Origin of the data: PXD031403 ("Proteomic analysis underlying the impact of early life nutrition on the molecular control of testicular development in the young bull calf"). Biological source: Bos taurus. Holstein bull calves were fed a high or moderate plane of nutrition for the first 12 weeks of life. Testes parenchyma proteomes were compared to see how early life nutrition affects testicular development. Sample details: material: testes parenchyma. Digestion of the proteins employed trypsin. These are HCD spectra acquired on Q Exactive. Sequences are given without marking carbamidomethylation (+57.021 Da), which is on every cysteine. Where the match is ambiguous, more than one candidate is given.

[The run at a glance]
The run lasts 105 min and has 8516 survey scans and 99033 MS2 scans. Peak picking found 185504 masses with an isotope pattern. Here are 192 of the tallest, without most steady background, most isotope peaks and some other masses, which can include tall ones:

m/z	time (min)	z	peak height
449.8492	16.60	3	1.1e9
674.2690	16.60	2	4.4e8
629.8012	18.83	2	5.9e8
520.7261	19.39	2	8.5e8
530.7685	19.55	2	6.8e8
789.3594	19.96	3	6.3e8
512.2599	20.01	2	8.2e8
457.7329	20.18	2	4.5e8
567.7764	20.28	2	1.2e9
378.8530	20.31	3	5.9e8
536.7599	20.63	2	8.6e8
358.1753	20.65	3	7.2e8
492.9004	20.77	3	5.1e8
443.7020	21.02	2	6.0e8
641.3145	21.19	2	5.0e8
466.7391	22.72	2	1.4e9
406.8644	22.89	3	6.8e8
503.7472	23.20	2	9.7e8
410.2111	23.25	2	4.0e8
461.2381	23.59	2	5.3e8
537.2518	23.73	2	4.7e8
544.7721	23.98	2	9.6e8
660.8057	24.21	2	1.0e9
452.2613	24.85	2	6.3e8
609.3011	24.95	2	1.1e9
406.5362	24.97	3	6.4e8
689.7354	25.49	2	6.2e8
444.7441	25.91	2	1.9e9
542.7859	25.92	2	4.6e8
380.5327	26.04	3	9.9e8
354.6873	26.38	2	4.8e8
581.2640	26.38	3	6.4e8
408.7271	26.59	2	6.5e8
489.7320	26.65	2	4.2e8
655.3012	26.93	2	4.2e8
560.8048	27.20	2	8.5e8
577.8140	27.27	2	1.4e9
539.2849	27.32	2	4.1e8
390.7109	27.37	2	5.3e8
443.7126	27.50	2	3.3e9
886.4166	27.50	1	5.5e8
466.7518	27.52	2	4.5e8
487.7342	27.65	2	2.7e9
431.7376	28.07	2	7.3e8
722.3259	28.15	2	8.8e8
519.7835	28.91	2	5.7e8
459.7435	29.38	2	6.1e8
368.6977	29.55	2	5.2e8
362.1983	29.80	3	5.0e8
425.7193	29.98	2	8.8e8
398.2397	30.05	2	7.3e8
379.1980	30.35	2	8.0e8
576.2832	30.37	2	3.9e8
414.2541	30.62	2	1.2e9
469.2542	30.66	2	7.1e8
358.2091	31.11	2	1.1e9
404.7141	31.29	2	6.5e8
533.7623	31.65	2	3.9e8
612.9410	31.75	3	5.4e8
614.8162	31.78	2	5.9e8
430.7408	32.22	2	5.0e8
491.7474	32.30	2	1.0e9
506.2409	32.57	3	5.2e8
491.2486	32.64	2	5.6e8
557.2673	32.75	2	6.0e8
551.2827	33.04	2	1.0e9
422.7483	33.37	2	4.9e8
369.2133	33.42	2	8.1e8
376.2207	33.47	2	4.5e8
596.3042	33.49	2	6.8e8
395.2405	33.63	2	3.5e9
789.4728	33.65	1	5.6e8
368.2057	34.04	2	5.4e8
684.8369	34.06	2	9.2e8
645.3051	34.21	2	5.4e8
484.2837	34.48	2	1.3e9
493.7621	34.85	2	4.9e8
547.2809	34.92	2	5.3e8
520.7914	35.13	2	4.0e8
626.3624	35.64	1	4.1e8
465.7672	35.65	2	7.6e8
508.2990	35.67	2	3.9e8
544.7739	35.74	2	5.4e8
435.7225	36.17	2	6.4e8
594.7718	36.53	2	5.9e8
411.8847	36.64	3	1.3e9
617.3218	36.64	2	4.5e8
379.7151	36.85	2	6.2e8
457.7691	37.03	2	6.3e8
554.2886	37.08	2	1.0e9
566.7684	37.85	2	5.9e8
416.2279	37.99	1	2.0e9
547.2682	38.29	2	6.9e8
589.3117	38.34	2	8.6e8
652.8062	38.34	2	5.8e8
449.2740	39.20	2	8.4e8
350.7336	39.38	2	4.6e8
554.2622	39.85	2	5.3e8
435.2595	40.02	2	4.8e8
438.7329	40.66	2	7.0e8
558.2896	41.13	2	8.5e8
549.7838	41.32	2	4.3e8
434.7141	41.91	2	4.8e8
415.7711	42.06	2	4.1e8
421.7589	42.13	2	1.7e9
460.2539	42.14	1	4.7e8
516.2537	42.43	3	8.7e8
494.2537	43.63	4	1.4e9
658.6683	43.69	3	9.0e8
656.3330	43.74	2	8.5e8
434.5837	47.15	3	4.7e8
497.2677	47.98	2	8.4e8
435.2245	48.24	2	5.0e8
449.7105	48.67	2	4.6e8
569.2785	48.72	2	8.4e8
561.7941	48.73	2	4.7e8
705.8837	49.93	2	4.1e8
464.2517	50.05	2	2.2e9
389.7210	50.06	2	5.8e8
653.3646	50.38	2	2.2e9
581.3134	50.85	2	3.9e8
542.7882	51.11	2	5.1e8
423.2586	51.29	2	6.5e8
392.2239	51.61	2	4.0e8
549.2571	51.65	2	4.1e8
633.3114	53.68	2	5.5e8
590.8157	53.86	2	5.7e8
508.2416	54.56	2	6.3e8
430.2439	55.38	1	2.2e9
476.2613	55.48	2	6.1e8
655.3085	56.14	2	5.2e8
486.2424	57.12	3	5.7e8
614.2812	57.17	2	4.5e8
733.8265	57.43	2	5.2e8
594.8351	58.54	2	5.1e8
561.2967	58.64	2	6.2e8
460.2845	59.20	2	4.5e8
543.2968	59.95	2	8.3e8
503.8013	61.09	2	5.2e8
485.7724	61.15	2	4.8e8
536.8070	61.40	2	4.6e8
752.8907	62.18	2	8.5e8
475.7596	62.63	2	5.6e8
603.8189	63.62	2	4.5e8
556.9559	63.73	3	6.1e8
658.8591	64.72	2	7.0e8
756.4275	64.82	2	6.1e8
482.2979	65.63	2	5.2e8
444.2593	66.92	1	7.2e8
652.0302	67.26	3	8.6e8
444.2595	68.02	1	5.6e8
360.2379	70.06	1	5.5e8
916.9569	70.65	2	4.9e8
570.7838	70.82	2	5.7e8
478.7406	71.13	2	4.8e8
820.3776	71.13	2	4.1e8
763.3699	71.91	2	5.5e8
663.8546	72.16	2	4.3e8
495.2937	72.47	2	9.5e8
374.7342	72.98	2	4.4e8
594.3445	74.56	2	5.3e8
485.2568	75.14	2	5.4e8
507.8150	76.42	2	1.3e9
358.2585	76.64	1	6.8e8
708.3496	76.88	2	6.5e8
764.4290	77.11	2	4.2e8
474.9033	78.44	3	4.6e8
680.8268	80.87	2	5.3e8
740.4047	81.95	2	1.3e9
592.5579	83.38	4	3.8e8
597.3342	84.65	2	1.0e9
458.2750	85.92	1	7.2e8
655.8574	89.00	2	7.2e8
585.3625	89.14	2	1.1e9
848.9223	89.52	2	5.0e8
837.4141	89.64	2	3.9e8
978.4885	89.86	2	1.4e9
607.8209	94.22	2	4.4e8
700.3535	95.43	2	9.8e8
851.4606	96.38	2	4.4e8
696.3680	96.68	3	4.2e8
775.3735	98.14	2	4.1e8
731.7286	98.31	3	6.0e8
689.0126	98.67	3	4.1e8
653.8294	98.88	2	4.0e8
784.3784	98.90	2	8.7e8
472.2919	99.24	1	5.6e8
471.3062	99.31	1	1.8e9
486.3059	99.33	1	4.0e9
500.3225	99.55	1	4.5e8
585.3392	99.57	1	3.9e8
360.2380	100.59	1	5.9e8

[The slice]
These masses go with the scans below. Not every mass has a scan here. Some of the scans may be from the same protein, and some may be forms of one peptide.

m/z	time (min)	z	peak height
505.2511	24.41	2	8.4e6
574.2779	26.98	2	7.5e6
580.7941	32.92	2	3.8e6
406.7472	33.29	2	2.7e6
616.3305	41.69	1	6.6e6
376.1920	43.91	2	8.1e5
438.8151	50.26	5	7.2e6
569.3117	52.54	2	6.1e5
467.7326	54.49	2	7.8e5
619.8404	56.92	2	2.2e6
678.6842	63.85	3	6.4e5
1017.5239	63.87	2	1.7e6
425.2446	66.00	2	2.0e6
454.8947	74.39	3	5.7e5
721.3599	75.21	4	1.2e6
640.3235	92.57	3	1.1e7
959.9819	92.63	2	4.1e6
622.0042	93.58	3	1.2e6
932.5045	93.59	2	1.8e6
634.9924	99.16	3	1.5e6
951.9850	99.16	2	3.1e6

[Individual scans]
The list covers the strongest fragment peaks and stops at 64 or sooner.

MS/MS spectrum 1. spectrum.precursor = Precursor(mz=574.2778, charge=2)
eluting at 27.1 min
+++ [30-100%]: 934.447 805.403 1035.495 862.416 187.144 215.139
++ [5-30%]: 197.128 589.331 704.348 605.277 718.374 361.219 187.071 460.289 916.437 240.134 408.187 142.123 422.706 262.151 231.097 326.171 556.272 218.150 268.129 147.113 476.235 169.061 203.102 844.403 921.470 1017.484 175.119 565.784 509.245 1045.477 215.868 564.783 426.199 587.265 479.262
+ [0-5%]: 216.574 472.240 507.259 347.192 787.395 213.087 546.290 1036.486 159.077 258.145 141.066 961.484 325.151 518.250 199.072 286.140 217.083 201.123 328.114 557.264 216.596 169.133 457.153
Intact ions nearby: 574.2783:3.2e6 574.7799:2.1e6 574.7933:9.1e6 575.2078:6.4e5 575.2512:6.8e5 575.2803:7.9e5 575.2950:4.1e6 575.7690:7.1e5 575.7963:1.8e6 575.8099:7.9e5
Top candidate: EGVGTVEEEAK
ID confidence: 0.99
From: SWI/SNF related, matrix associated, actin dependent regulator of chromatin subfamily c member 2 (SMARCC2, F1N4N6)
Annotation: y1 at 147.113; a2 at 159.077; b2-H2O at 169.061; b2 at 187.071; y2-NH3 at 201.123; y2 at 218.150; a3 at 258.145; b3-H2O at 268.129; b3 at 286.140; b4-H2O at 325.151; y3 at 347.192; y8-H2O++ at 422.706; b5-H2O at 426.199; y9-H2O++ at 472.240; y4 at 476.235; y5-H2O at 587.265; y5 at 605.277; y6 at 704.348; y8-H2O at 844.403; y8 at 862.416; y9 at 961.484
Probably mixed in: ITESEEVVSR (2+, m/z 574.79): y1 at 175.119; b2 at 215.139; y2 at 262.151; y3 at 361.219; y4 at 460.289; y5 at 589.331; y6 at 718.374; y7 at 805.403; y8 at 934.447; y9 at 1035.495

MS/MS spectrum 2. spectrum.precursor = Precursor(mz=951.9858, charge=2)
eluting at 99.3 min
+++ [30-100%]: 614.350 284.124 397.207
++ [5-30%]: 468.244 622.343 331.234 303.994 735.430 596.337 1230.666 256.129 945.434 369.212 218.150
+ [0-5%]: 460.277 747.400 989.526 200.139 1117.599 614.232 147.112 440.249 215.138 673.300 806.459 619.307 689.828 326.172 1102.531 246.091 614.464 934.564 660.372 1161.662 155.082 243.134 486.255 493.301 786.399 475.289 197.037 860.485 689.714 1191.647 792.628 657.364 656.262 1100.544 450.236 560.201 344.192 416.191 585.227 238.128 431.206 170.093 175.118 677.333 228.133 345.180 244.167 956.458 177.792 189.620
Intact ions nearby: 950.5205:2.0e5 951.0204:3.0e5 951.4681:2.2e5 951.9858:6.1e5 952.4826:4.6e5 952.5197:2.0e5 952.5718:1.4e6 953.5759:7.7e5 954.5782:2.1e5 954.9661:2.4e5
Top candidate: NMADQIIQEISGQIQSK
ID confidence: 0.90
From: Transketolase (TKT, Q6B855)
Annotation: y1 at 147.112; b2 at 246.091; y3-H2O at 344.192; y3-NH3 at 345.180; y4 at 475.289; y9-H2O++ at 486.255; y6 at 660.372; b6 at 673.300; y7 at 747.400; y8 at 860.485; y9 at 989.526; y10 at 1117.599; y11 at 1230.666

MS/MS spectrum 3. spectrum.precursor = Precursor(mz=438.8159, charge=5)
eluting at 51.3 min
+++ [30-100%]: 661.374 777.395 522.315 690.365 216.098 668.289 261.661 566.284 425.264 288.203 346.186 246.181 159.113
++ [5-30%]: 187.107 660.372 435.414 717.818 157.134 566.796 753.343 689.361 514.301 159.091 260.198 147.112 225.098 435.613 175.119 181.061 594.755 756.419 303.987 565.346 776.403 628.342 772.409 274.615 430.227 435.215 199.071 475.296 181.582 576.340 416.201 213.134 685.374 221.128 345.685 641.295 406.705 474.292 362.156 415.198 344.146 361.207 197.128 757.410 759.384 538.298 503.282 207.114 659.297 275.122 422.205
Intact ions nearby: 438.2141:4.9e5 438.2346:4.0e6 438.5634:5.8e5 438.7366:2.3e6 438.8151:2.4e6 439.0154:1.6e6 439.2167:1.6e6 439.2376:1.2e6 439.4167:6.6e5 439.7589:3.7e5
Top candidate: SHHGEEERPEFVAYPHLR
ID confidence: 0.99
From: Cytochrome c oxidase subunit 6A1, mitochondrial (COX6A1, P13182)
Annotation: y1 at 175.119; b3++ at 181.582; y3++ at 213.134; b2 at 225.098; y4++ at 261.661; b5++ at 274.615; y2 at 288.203; b3-H2O at 344.146; b3 at 362.156; y3 at 425.264; precursor-H2O^5 at 435.215; precursor-NH3^5 at 435.414; precursor-NH3^5 13C at 435.613; y4 at 522.315; b10++ at 594.755; b11++ at 668.289; y5 at 685.374; b12++ at 717.818; b13++ at 753.343; y6 at 756.419

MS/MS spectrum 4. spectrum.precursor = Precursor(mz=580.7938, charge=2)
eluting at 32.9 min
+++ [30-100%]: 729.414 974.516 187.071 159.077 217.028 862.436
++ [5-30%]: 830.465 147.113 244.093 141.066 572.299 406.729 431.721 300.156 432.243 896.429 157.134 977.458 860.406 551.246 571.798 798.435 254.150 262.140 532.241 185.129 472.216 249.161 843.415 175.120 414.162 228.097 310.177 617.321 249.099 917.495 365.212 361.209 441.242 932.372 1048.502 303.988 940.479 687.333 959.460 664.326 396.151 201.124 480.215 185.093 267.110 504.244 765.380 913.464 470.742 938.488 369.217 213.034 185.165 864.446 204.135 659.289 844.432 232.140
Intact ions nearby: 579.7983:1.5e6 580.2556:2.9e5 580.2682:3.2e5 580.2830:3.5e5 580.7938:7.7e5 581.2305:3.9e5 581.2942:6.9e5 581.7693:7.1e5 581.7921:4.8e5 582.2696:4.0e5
Top candidate: GEGSTPSLAVDK
ID confidence: 0.99
From: ITPR interacting domain containing 2 (ITPRID2, A0A3Q1LNI4)
Annotation: y1 at 147.113; int LA-CO at 157.134; a2 at 159.077; int PS at 185.093; int LA at 185.129; b2 at 187.071; int SL at 201.124; b3 at 244.093; y2 at 262.140; y3 at 361.209; y7++ at 365.212; y8-H2O++ at 406.729; b5-H2O at 414.162; y4 at 432.243; y7 at 729.414; y8 at 830.465; y9 at 917.495; y10 at 974.516

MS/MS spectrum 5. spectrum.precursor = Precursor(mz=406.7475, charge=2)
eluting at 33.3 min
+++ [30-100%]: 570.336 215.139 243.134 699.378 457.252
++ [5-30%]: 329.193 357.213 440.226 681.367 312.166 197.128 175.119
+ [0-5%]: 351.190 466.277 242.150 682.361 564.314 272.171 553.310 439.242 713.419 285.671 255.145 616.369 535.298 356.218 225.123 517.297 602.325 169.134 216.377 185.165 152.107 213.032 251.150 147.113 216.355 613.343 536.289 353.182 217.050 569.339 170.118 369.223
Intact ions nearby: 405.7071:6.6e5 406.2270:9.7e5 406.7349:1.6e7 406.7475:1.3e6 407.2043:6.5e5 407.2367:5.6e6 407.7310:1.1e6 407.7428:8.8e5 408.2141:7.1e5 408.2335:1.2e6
Top candidate: VPVEALGK
ID confidence: 0.75
From: Aprataxin and PNK-like factor (APLF, A0JNH9), if the peptide is right
Annotation: y1 at 147.113; a2 at 169.134; b2 at 197.128; y7++ at 357.213; y5 at 517.297; y6 at 616.369; y7 at 713.419
Probably mixed in: LELQGPR (2+, m/z 406.74): y1 at 175.119; b2 at 243.134; y2 at 272.171; y3 at 329.193; b3 at 356.218; y4 at 457.252; y5 at 570.336; y6 at 699.378

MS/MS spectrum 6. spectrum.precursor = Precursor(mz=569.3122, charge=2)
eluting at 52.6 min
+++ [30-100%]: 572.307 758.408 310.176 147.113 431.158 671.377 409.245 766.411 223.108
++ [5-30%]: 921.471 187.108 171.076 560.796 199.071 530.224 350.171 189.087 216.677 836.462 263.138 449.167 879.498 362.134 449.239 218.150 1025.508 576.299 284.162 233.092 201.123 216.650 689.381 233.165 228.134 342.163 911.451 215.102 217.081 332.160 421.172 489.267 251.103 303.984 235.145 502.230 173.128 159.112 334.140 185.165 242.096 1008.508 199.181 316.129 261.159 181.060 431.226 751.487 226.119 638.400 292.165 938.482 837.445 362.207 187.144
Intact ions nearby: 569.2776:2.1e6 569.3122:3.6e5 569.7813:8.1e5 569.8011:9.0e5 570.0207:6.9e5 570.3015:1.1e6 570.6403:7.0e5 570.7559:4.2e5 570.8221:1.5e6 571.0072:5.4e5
Top candidate: STIFISPTSGK
ID confidence: 0.99
From: ITPR interacting domain containing 2 (ITPRID2, A0A3Q1LNI4)
Annotation: y1 at 147.113; b2-H2O at 171.076; y2-NH3 at 187.108; b2 at 189.087; b3-H2O at 284.162; int TIF at 362.207; b4-H2O at 431.226; b4 at 449.239; y5 at 489.267; precursor-NH3++ at 560.796; y6 at 576.299; y7-H2O at 671.377; y7 at 689.381
Probably mixed in: ESYSVYVYK (2+, m/z 569.28): b2 at 217.081; y2 at 310.176; y3 at 409.245; y4 at 572.307; y6 at 758.408; y7 at 921.471; y8 at 1008.508

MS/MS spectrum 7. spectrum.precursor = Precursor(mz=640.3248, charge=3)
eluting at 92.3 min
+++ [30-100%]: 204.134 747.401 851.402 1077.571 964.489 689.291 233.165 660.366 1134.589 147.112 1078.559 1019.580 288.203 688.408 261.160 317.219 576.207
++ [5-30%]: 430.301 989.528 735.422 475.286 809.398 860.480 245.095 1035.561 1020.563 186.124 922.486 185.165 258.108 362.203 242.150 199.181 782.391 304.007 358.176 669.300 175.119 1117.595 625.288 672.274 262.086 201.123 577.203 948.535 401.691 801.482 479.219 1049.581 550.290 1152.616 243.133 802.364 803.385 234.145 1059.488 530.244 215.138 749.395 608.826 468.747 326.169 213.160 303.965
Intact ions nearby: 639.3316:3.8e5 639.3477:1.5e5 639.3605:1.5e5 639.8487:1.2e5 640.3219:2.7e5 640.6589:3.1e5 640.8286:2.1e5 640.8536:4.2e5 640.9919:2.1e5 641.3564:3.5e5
Against scan 2, the neutral mass is about 16.00 Da heavier. Shared peaks include scan 2's y1, y4, y6, y7, y8, y9 and y10. Moved by the same mass: scan 2's b2 to 262.086, b6 to 689.291.
Top candidate: NM[Oxidation]ADQIIQEISGQIQSK
ID confidence: 0.99
From: Transketolase (TKT, Q6B855)
Annotation: y1 at 147.112; y2 at 234.145; b2 at 262.086; y3 at 362.203; y4 at 475.286; y10-H2O++ at 550.290; b5 at 576.207; y6 at 660.366; b6-NH3 at 672.274; b6 at 689.291; y7 at 747.401; b7 at 802.364; y8 at 860.480; y9 at 989.528; b9 at 1059.488; y10 at 1117.595

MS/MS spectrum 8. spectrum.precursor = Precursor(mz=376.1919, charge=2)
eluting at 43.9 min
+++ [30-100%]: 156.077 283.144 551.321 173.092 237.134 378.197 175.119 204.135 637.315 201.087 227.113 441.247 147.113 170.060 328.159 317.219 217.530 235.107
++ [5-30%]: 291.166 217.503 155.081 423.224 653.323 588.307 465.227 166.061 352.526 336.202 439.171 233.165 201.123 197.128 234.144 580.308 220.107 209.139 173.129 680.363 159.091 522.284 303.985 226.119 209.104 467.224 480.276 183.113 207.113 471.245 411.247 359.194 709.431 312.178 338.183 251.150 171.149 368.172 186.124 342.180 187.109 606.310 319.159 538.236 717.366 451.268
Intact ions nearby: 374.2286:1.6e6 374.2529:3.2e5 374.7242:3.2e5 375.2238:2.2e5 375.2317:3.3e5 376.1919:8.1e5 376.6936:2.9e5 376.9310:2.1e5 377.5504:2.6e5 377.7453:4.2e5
Top candidate: no reliable match

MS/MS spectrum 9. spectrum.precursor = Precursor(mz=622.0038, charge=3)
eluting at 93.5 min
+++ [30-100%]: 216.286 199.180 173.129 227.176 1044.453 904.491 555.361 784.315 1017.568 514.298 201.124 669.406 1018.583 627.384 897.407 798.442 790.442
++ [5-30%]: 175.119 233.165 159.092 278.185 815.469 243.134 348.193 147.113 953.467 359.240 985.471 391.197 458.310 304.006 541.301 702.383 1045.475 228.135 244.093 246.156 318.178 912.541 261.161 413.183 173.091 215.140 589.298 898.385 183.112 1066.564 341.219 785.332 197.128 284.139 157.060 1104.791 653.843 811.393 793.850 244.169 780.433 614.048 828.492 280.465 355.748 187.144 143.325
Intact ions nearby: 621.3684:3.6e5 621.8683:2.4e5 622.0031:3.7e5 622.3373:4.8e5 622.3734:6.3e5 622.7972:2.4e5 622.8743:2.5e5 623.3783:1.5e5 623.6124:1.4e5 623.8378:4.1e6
Top candidate: ILANEPWELENPVLAR
ID confidence: 0.99
From: Melanoma-associated antigen D4 (MAGED4, A6QLI5)
Annotation: imm. W at 159.092; y1 at 175.119; a2 at 199.180; b2 at 227.176; y2 at 246.156; y5++ at 278.185; y3 at 359.240; int EPW at 413.183; y4 at 458.310; b5 at 541.301; y5 at 555.361; y11-NH3++ at 653.843; y6 at 669.406; y7-H2O at 780.433; y7 at 798.442; b8 at 953.467; b9 at 1066.564
Probably mixed in: ILLNYLPLER (2+, m/z 622.37): y4 at 514.298; y5 at 627.384; y6 at 790.442; y7 at 904.491; y8 at 1017.568

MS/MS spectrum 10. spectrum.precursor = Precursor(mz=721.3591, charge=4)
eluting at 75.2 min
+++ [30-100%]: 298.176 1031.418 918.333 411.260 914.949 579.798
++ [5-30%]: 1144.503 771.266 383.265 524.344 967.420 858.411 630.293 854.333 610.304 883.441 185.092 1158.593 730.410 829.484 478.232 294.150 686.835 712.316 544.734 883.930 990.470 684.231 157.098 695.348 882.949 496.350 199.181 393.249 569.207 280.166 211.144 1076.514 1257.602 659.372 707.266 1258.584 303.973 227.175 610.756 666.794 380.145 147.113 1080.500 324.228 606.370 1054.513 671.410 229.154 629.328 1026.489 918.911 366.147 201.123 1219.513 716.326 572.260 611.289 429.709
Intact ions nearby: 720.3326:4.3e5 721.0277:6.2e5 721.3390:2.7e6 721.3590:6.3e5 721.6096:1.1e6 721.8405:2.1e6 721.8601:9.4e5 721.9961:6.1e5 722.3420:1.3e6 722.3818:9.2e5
Top candidate: NSASHVVYPVPGNLEEEEWVRPVM[Oxidation]K
ID confidence: 0.90
From: SWI/SNF related, matrix associated, actin dependent regulator of chromatin subfamily c member 2 (SMARCC2, F1N4N6)
Annotation: y1 at 147.113; y2 at 294.150; b8++ at 429.709; b9++ at 478.232; y15+++ at 610.304; b7 at 695.348; b8 at 858.411; y15-CH4SO++ at 882.949; y15++ at 914.949
Probably mixed in: SPLIIFSDCDM[Oxidation]K (2+, m/z 721.34): b2 at 185.092; b3 at 298.176; b4 at 411.260; b5 at 524.344; y4 at 569.207; b6 at 671.410; y5 at 684.231; y6 at 771.266; y7 at 918.333; y8 at 1031.418; y9 at 1144.503

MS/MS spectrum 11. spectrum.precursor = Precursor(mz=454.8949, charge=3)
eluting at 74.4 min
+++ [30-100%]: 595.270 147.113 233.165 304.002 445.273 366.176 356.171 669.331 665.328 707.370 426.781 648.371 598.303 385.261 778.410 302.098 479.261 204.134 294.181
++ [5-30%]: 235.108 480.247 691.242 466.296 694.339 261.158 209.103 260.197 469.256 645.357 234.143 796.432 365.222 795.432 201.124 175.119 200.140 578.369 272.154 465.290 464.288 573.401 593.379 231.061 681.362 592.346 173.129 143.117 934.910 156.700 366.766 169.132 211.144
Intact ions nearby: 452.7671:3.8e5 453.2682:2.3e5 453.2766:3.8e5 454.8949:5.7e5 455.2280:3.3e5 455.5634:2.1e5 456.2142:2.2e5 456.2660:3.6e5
Top candidate: AHFLEAVDDAFK
ID confidence: 0.99
From: Melanoma-associated antigen D4 (MAGED4, A6QLI5)
Annotation: y1 at 147.113; b2 at 209.103; y2 at 294.181; int DDA at 302.098; b3 at 356.171; y3 at 365.222; b4 at 469.256; y4 at 480.247; y5 at 595.270; b5 at 598.303; b6 at 669.331; y6 at 694.339
Probably mixed in: IDHILDAL (2+, m/z 455.26): b3 at 366.176; b4 at 479.261; b5 at 592.346; b6 at 707.370; b7 at 778.410

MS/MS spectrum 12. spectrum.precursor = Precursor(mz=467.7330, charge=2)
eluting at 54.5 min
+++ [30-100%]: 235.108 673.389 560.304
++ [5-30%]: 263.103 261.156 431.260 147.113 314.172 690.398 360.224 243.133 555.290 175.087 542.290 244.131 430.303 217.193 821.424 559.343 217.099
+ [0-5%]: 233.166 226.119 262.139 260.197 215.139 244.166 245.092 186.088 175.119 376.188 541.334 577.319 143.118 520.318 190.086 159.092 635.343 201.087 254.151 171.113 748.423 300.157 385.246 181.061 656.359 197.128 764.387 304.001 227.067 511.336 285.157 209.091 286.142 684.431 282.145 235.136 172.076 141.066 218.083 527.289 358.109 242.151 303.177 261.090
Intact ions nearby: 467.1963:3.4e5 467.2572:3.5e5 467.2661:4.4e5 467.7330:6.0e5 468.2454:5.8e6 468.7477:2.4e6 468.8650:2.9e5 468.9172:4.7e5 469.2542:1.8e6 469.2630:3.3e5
Top candidate: EDMEGLLK
ID confidence: 0.90
From: Aprataxin and PNK-like factor (APLF, A0JNH9)
Annotation: y1 at 147.113; b2-H2O at 227.067; y2 at 260.197; b3-H2O at 358.109; y4 at 430.303; y5-H2O at 541.334; y5 at 559.343
Probably mixed in: DFLEAVNK (2+, m/z 468.25): y2 at 261.156; b2 at 263.103; y3 at 360.224; b3 at 376.188; y4 at 431.260; y5 at 560.304; y6 at 673.389

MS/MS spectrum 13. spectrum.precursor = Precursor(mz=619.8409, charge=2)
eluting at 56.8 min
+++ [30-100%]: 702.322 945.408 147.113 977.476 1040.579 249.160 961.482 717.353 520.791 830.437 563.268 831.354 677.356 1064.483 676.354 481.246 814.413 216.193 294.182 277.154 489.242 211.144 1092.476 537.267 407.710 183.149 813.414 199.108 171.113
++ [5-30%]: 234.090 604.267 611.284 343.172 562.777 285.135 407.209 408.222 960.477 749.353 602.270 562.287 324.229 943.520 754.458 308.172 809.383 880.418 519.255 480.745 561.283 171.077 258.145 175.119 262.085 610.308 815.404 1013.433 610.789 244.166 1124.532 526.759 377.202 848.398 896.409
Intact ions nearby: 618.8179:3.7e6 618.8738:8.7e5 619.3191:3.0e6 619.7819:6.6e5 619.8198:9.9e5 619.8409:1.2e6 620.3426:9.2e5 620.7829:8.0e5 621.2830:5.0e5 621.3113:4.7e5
Top candidate: PTPLILDEQGR
ID confidence: 0.99
From: U4/U6 small nuclear ribonucleoprotein Prp3 (PRPF3, Q2KIA6)
Annotation: a2 at 171.113; y1 at 175.119; b2 at 199.108; int PLI at 324.229; y3-NH3 at 343.172; y7-NH3++ at 407.209; y4 at 489.242; y9++ at 520.791; y5 at 604.267; y6 at 717.353; y7-NH3 at 813.414; y7 at 830.437; y8 at 943.520; y9 at 1040.579

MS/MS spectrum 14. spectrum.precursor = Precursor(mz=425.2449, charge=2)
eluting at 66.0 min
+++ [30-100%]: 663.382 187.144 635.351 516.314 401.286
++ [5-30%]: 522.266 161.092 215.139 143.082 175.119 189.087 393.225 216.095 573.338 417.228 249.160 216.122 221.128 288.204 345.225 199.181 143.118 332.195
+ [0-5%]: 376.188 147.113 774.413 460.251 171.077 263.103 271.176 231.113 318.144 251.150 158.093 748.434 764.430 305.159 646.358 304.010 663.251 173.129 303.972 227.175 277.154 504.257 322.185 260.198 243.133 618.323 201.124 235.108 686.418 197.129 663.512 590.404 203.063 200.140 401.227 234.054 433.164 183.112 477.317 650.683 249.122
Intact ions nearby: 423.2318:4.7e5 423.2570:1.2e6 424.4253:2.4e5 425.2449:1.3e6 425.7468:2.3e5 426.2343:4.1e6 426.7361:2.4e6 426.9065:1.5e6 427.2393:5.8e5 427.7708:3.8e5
Top candidate: TLLEAFR
ID confidence: 0.99
From: Melanoma-associated antigen D4 (MAGED4, A6QLI5)
Annotation: y1-NH3 at 158.093; y1 at 175.119; a2 at 187.144; b2-H2O at 197.129; b2 at 215.139; y2-NH3 at 305.159; y2 at 322.185; y3 at 393.225; y4-H2O at 504.257; y4 at 522.266; y5-NH3 at 618.323; y5 at 635.351; y6 at 748.434

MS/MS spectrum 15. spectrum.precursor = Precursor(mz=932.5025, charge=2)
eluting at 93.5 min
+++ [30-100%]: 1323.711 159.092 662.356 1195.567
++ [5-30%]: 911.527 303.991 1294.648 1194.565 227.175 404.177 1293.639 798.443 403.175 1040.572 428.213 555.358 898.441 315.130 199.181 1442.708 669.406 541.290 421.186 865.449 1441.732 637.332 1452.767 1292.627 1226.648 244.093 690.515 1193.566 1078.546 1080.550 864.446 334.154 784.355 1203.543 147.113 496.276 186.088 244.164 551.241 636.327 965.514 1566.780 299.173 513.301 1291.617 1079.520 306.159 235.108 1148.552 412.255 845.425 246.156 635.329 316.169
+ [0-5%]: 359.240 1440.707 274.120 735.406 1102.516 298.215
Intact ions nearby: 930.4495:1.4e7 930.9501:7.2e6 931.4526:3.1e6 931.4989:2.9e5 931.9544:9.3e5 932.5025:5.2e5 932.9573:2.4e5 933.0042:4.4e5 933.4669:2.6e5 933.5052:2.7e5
Same neutral mass as scan 9, at another charge and at about the same time. The peaks in common include that scan's b2, b5, y2, y3, y5, y6 and y7.
Top candidate: ILANEPWELENPVLAR
ID confidence: 0.99
From: Melanoma-associated antigen D4 (MAGED4, A6QLI5)
Annotation: imm. W at 159.092; int AN at 186.088; a2 at 199.181; b2 at 227.175; int NE at 244.093; y2 at 246.156; b3 at 298.215; int LAN at 299.173; int ANE at 315.130; y3 at 359.240; b4 at 412.255; int LANE at 428.213; a5 at 513.301; b5 at 541.290; y5 at 555.358; y11++ at 662.356; y6 at 669.406; y7 at 798.443; y8 at 911.527; y9 at 1040.572; y10 at 1226.648; b11-H2O at 1291.617; b11-NH3 at 1292.627; y11 at 1323.711; y12 at 1452.767; y13 at 1566.780

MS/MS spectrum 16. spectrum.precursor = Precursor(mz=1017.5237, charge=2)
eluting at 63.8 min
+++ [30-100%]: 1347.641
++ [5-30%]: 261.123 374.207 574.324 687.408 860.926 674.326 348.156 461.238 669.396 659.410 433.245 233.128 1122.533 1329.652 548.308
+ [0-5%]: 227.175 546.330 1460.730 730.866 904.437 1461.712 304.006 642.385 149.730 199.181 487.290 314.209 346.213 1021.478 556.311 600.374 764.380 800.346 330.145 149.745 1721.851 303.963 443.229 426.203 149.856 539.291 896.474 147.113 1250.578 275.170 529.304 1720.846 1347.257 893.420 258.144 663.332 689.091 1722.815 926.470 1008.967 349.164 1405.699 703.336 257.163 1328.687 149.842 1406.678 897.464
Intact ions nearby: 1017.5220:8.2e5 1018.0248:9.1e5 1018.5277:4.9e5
Top candidate: LLSPYIPQTQETDSSVQK
ID confidence: 0.99
From: Disco interacting B (DIP2B, F1MLE1)
Annotation: y1 at 147.113; a2 at 199.181; b2 at 227.175; int PY-CO at 233.128; y2-H2O at 257.163; y2-NH3 at 258.144; int PY at 261.123; y2 at 275.170; b3 at 314.209; int SPY-H2O at 330.145; int SPY at 348.156; int PYI at 374.207; int LSPY at 461.238; a5 at 546.330; y5 at 548.308; b5-H2O at 556.311; b5 at 574.324; a6 at 659.410; y6 at 663.332; b6-H2O at 669.396; y12++ at 674.326; b6 at 687.408; y13++ at 730.866; y7 at 764.380; y15++ at 860.926; y8 at 893.420; y16++ at 904.437; y9 at 1021.478; y10 at 1122.533; y11 at 1250.578; y12 at 1347.641; y13 at 1460.730; y15 at 1720.846; y15 13C at 1721.851

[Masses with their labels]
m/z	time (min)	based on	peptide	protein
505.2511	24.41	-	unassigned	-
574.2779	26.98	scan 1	EGVGTVEEEAK	SMARCC2
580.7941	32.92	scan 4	GEGSTPSLAVDK	ITPRID2
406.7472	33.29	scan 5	VPVEALGK (uncertain)	APLF, if the peptide is right
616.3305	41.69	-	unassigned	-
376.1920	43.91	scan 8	unassigned	-
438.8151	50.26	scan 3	SHHGEEERPEFVAYPHLR	COX6A1
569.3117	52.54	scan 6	STIFISPTSGK	ITPRID2
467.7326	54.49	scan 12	EDMEGLLK	APLF
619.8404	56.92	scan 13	PTPLILDEQGR	PRPF3
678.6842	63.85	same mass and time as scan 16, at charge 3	LLSPYIPQTQETDSSVQK	DIP2B
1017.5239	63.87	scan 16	LLSPYIPQTQETDSSVQK	DIP2B
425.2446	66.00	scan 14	TLLEAFR	MAGED4
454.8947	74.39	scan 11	AHFLEAVDDAFK	MAGED4
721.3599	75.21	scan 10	NSASHVVYPVPGNLEEEEWVRPVM[Oxidation]K	SMARCC2
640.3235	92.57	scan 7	NM[Oxidation]ADQIIQEISGQIQSK	TKT
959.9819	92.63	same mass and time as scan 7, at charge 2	NM[Oxidation]ADQIIQEISGQIQSK	TKT
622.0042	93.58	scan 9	ILANEPWELENPVLAR	MAGED4
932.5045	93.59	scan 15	ILANEPWELENPVLAR	MAGED4
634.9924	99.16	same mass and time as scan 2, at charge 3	NMADQIIQEISGQIQSK	TKT
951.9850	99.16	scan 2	NMADQIIQEISGQIQSK	TKT

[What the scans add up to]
- Scans 1 and 10: 2 peptides of SWI/SNF related, matrix associated, actin dependent regulator of chromatin subfamily c member 2 (SMARCC2, F1N4N6). These scans cover residues 172-196 and 777-787 of its 1212 residues.
- Scans 4 and 6: 2 peptides of ITPR interacting domain containing 2 (ITPRID2, A0A3Q1LNI4). These scans cover residues 312-323 and 797-807 of its 1258 residues.
- Scans 9, 11, 14 and 15: 3 peptides of Melanoma-associated antigen D4 (MAGED4, A6QLI5). These scans cover residues 68-90 and 607-618 of its 740 residues.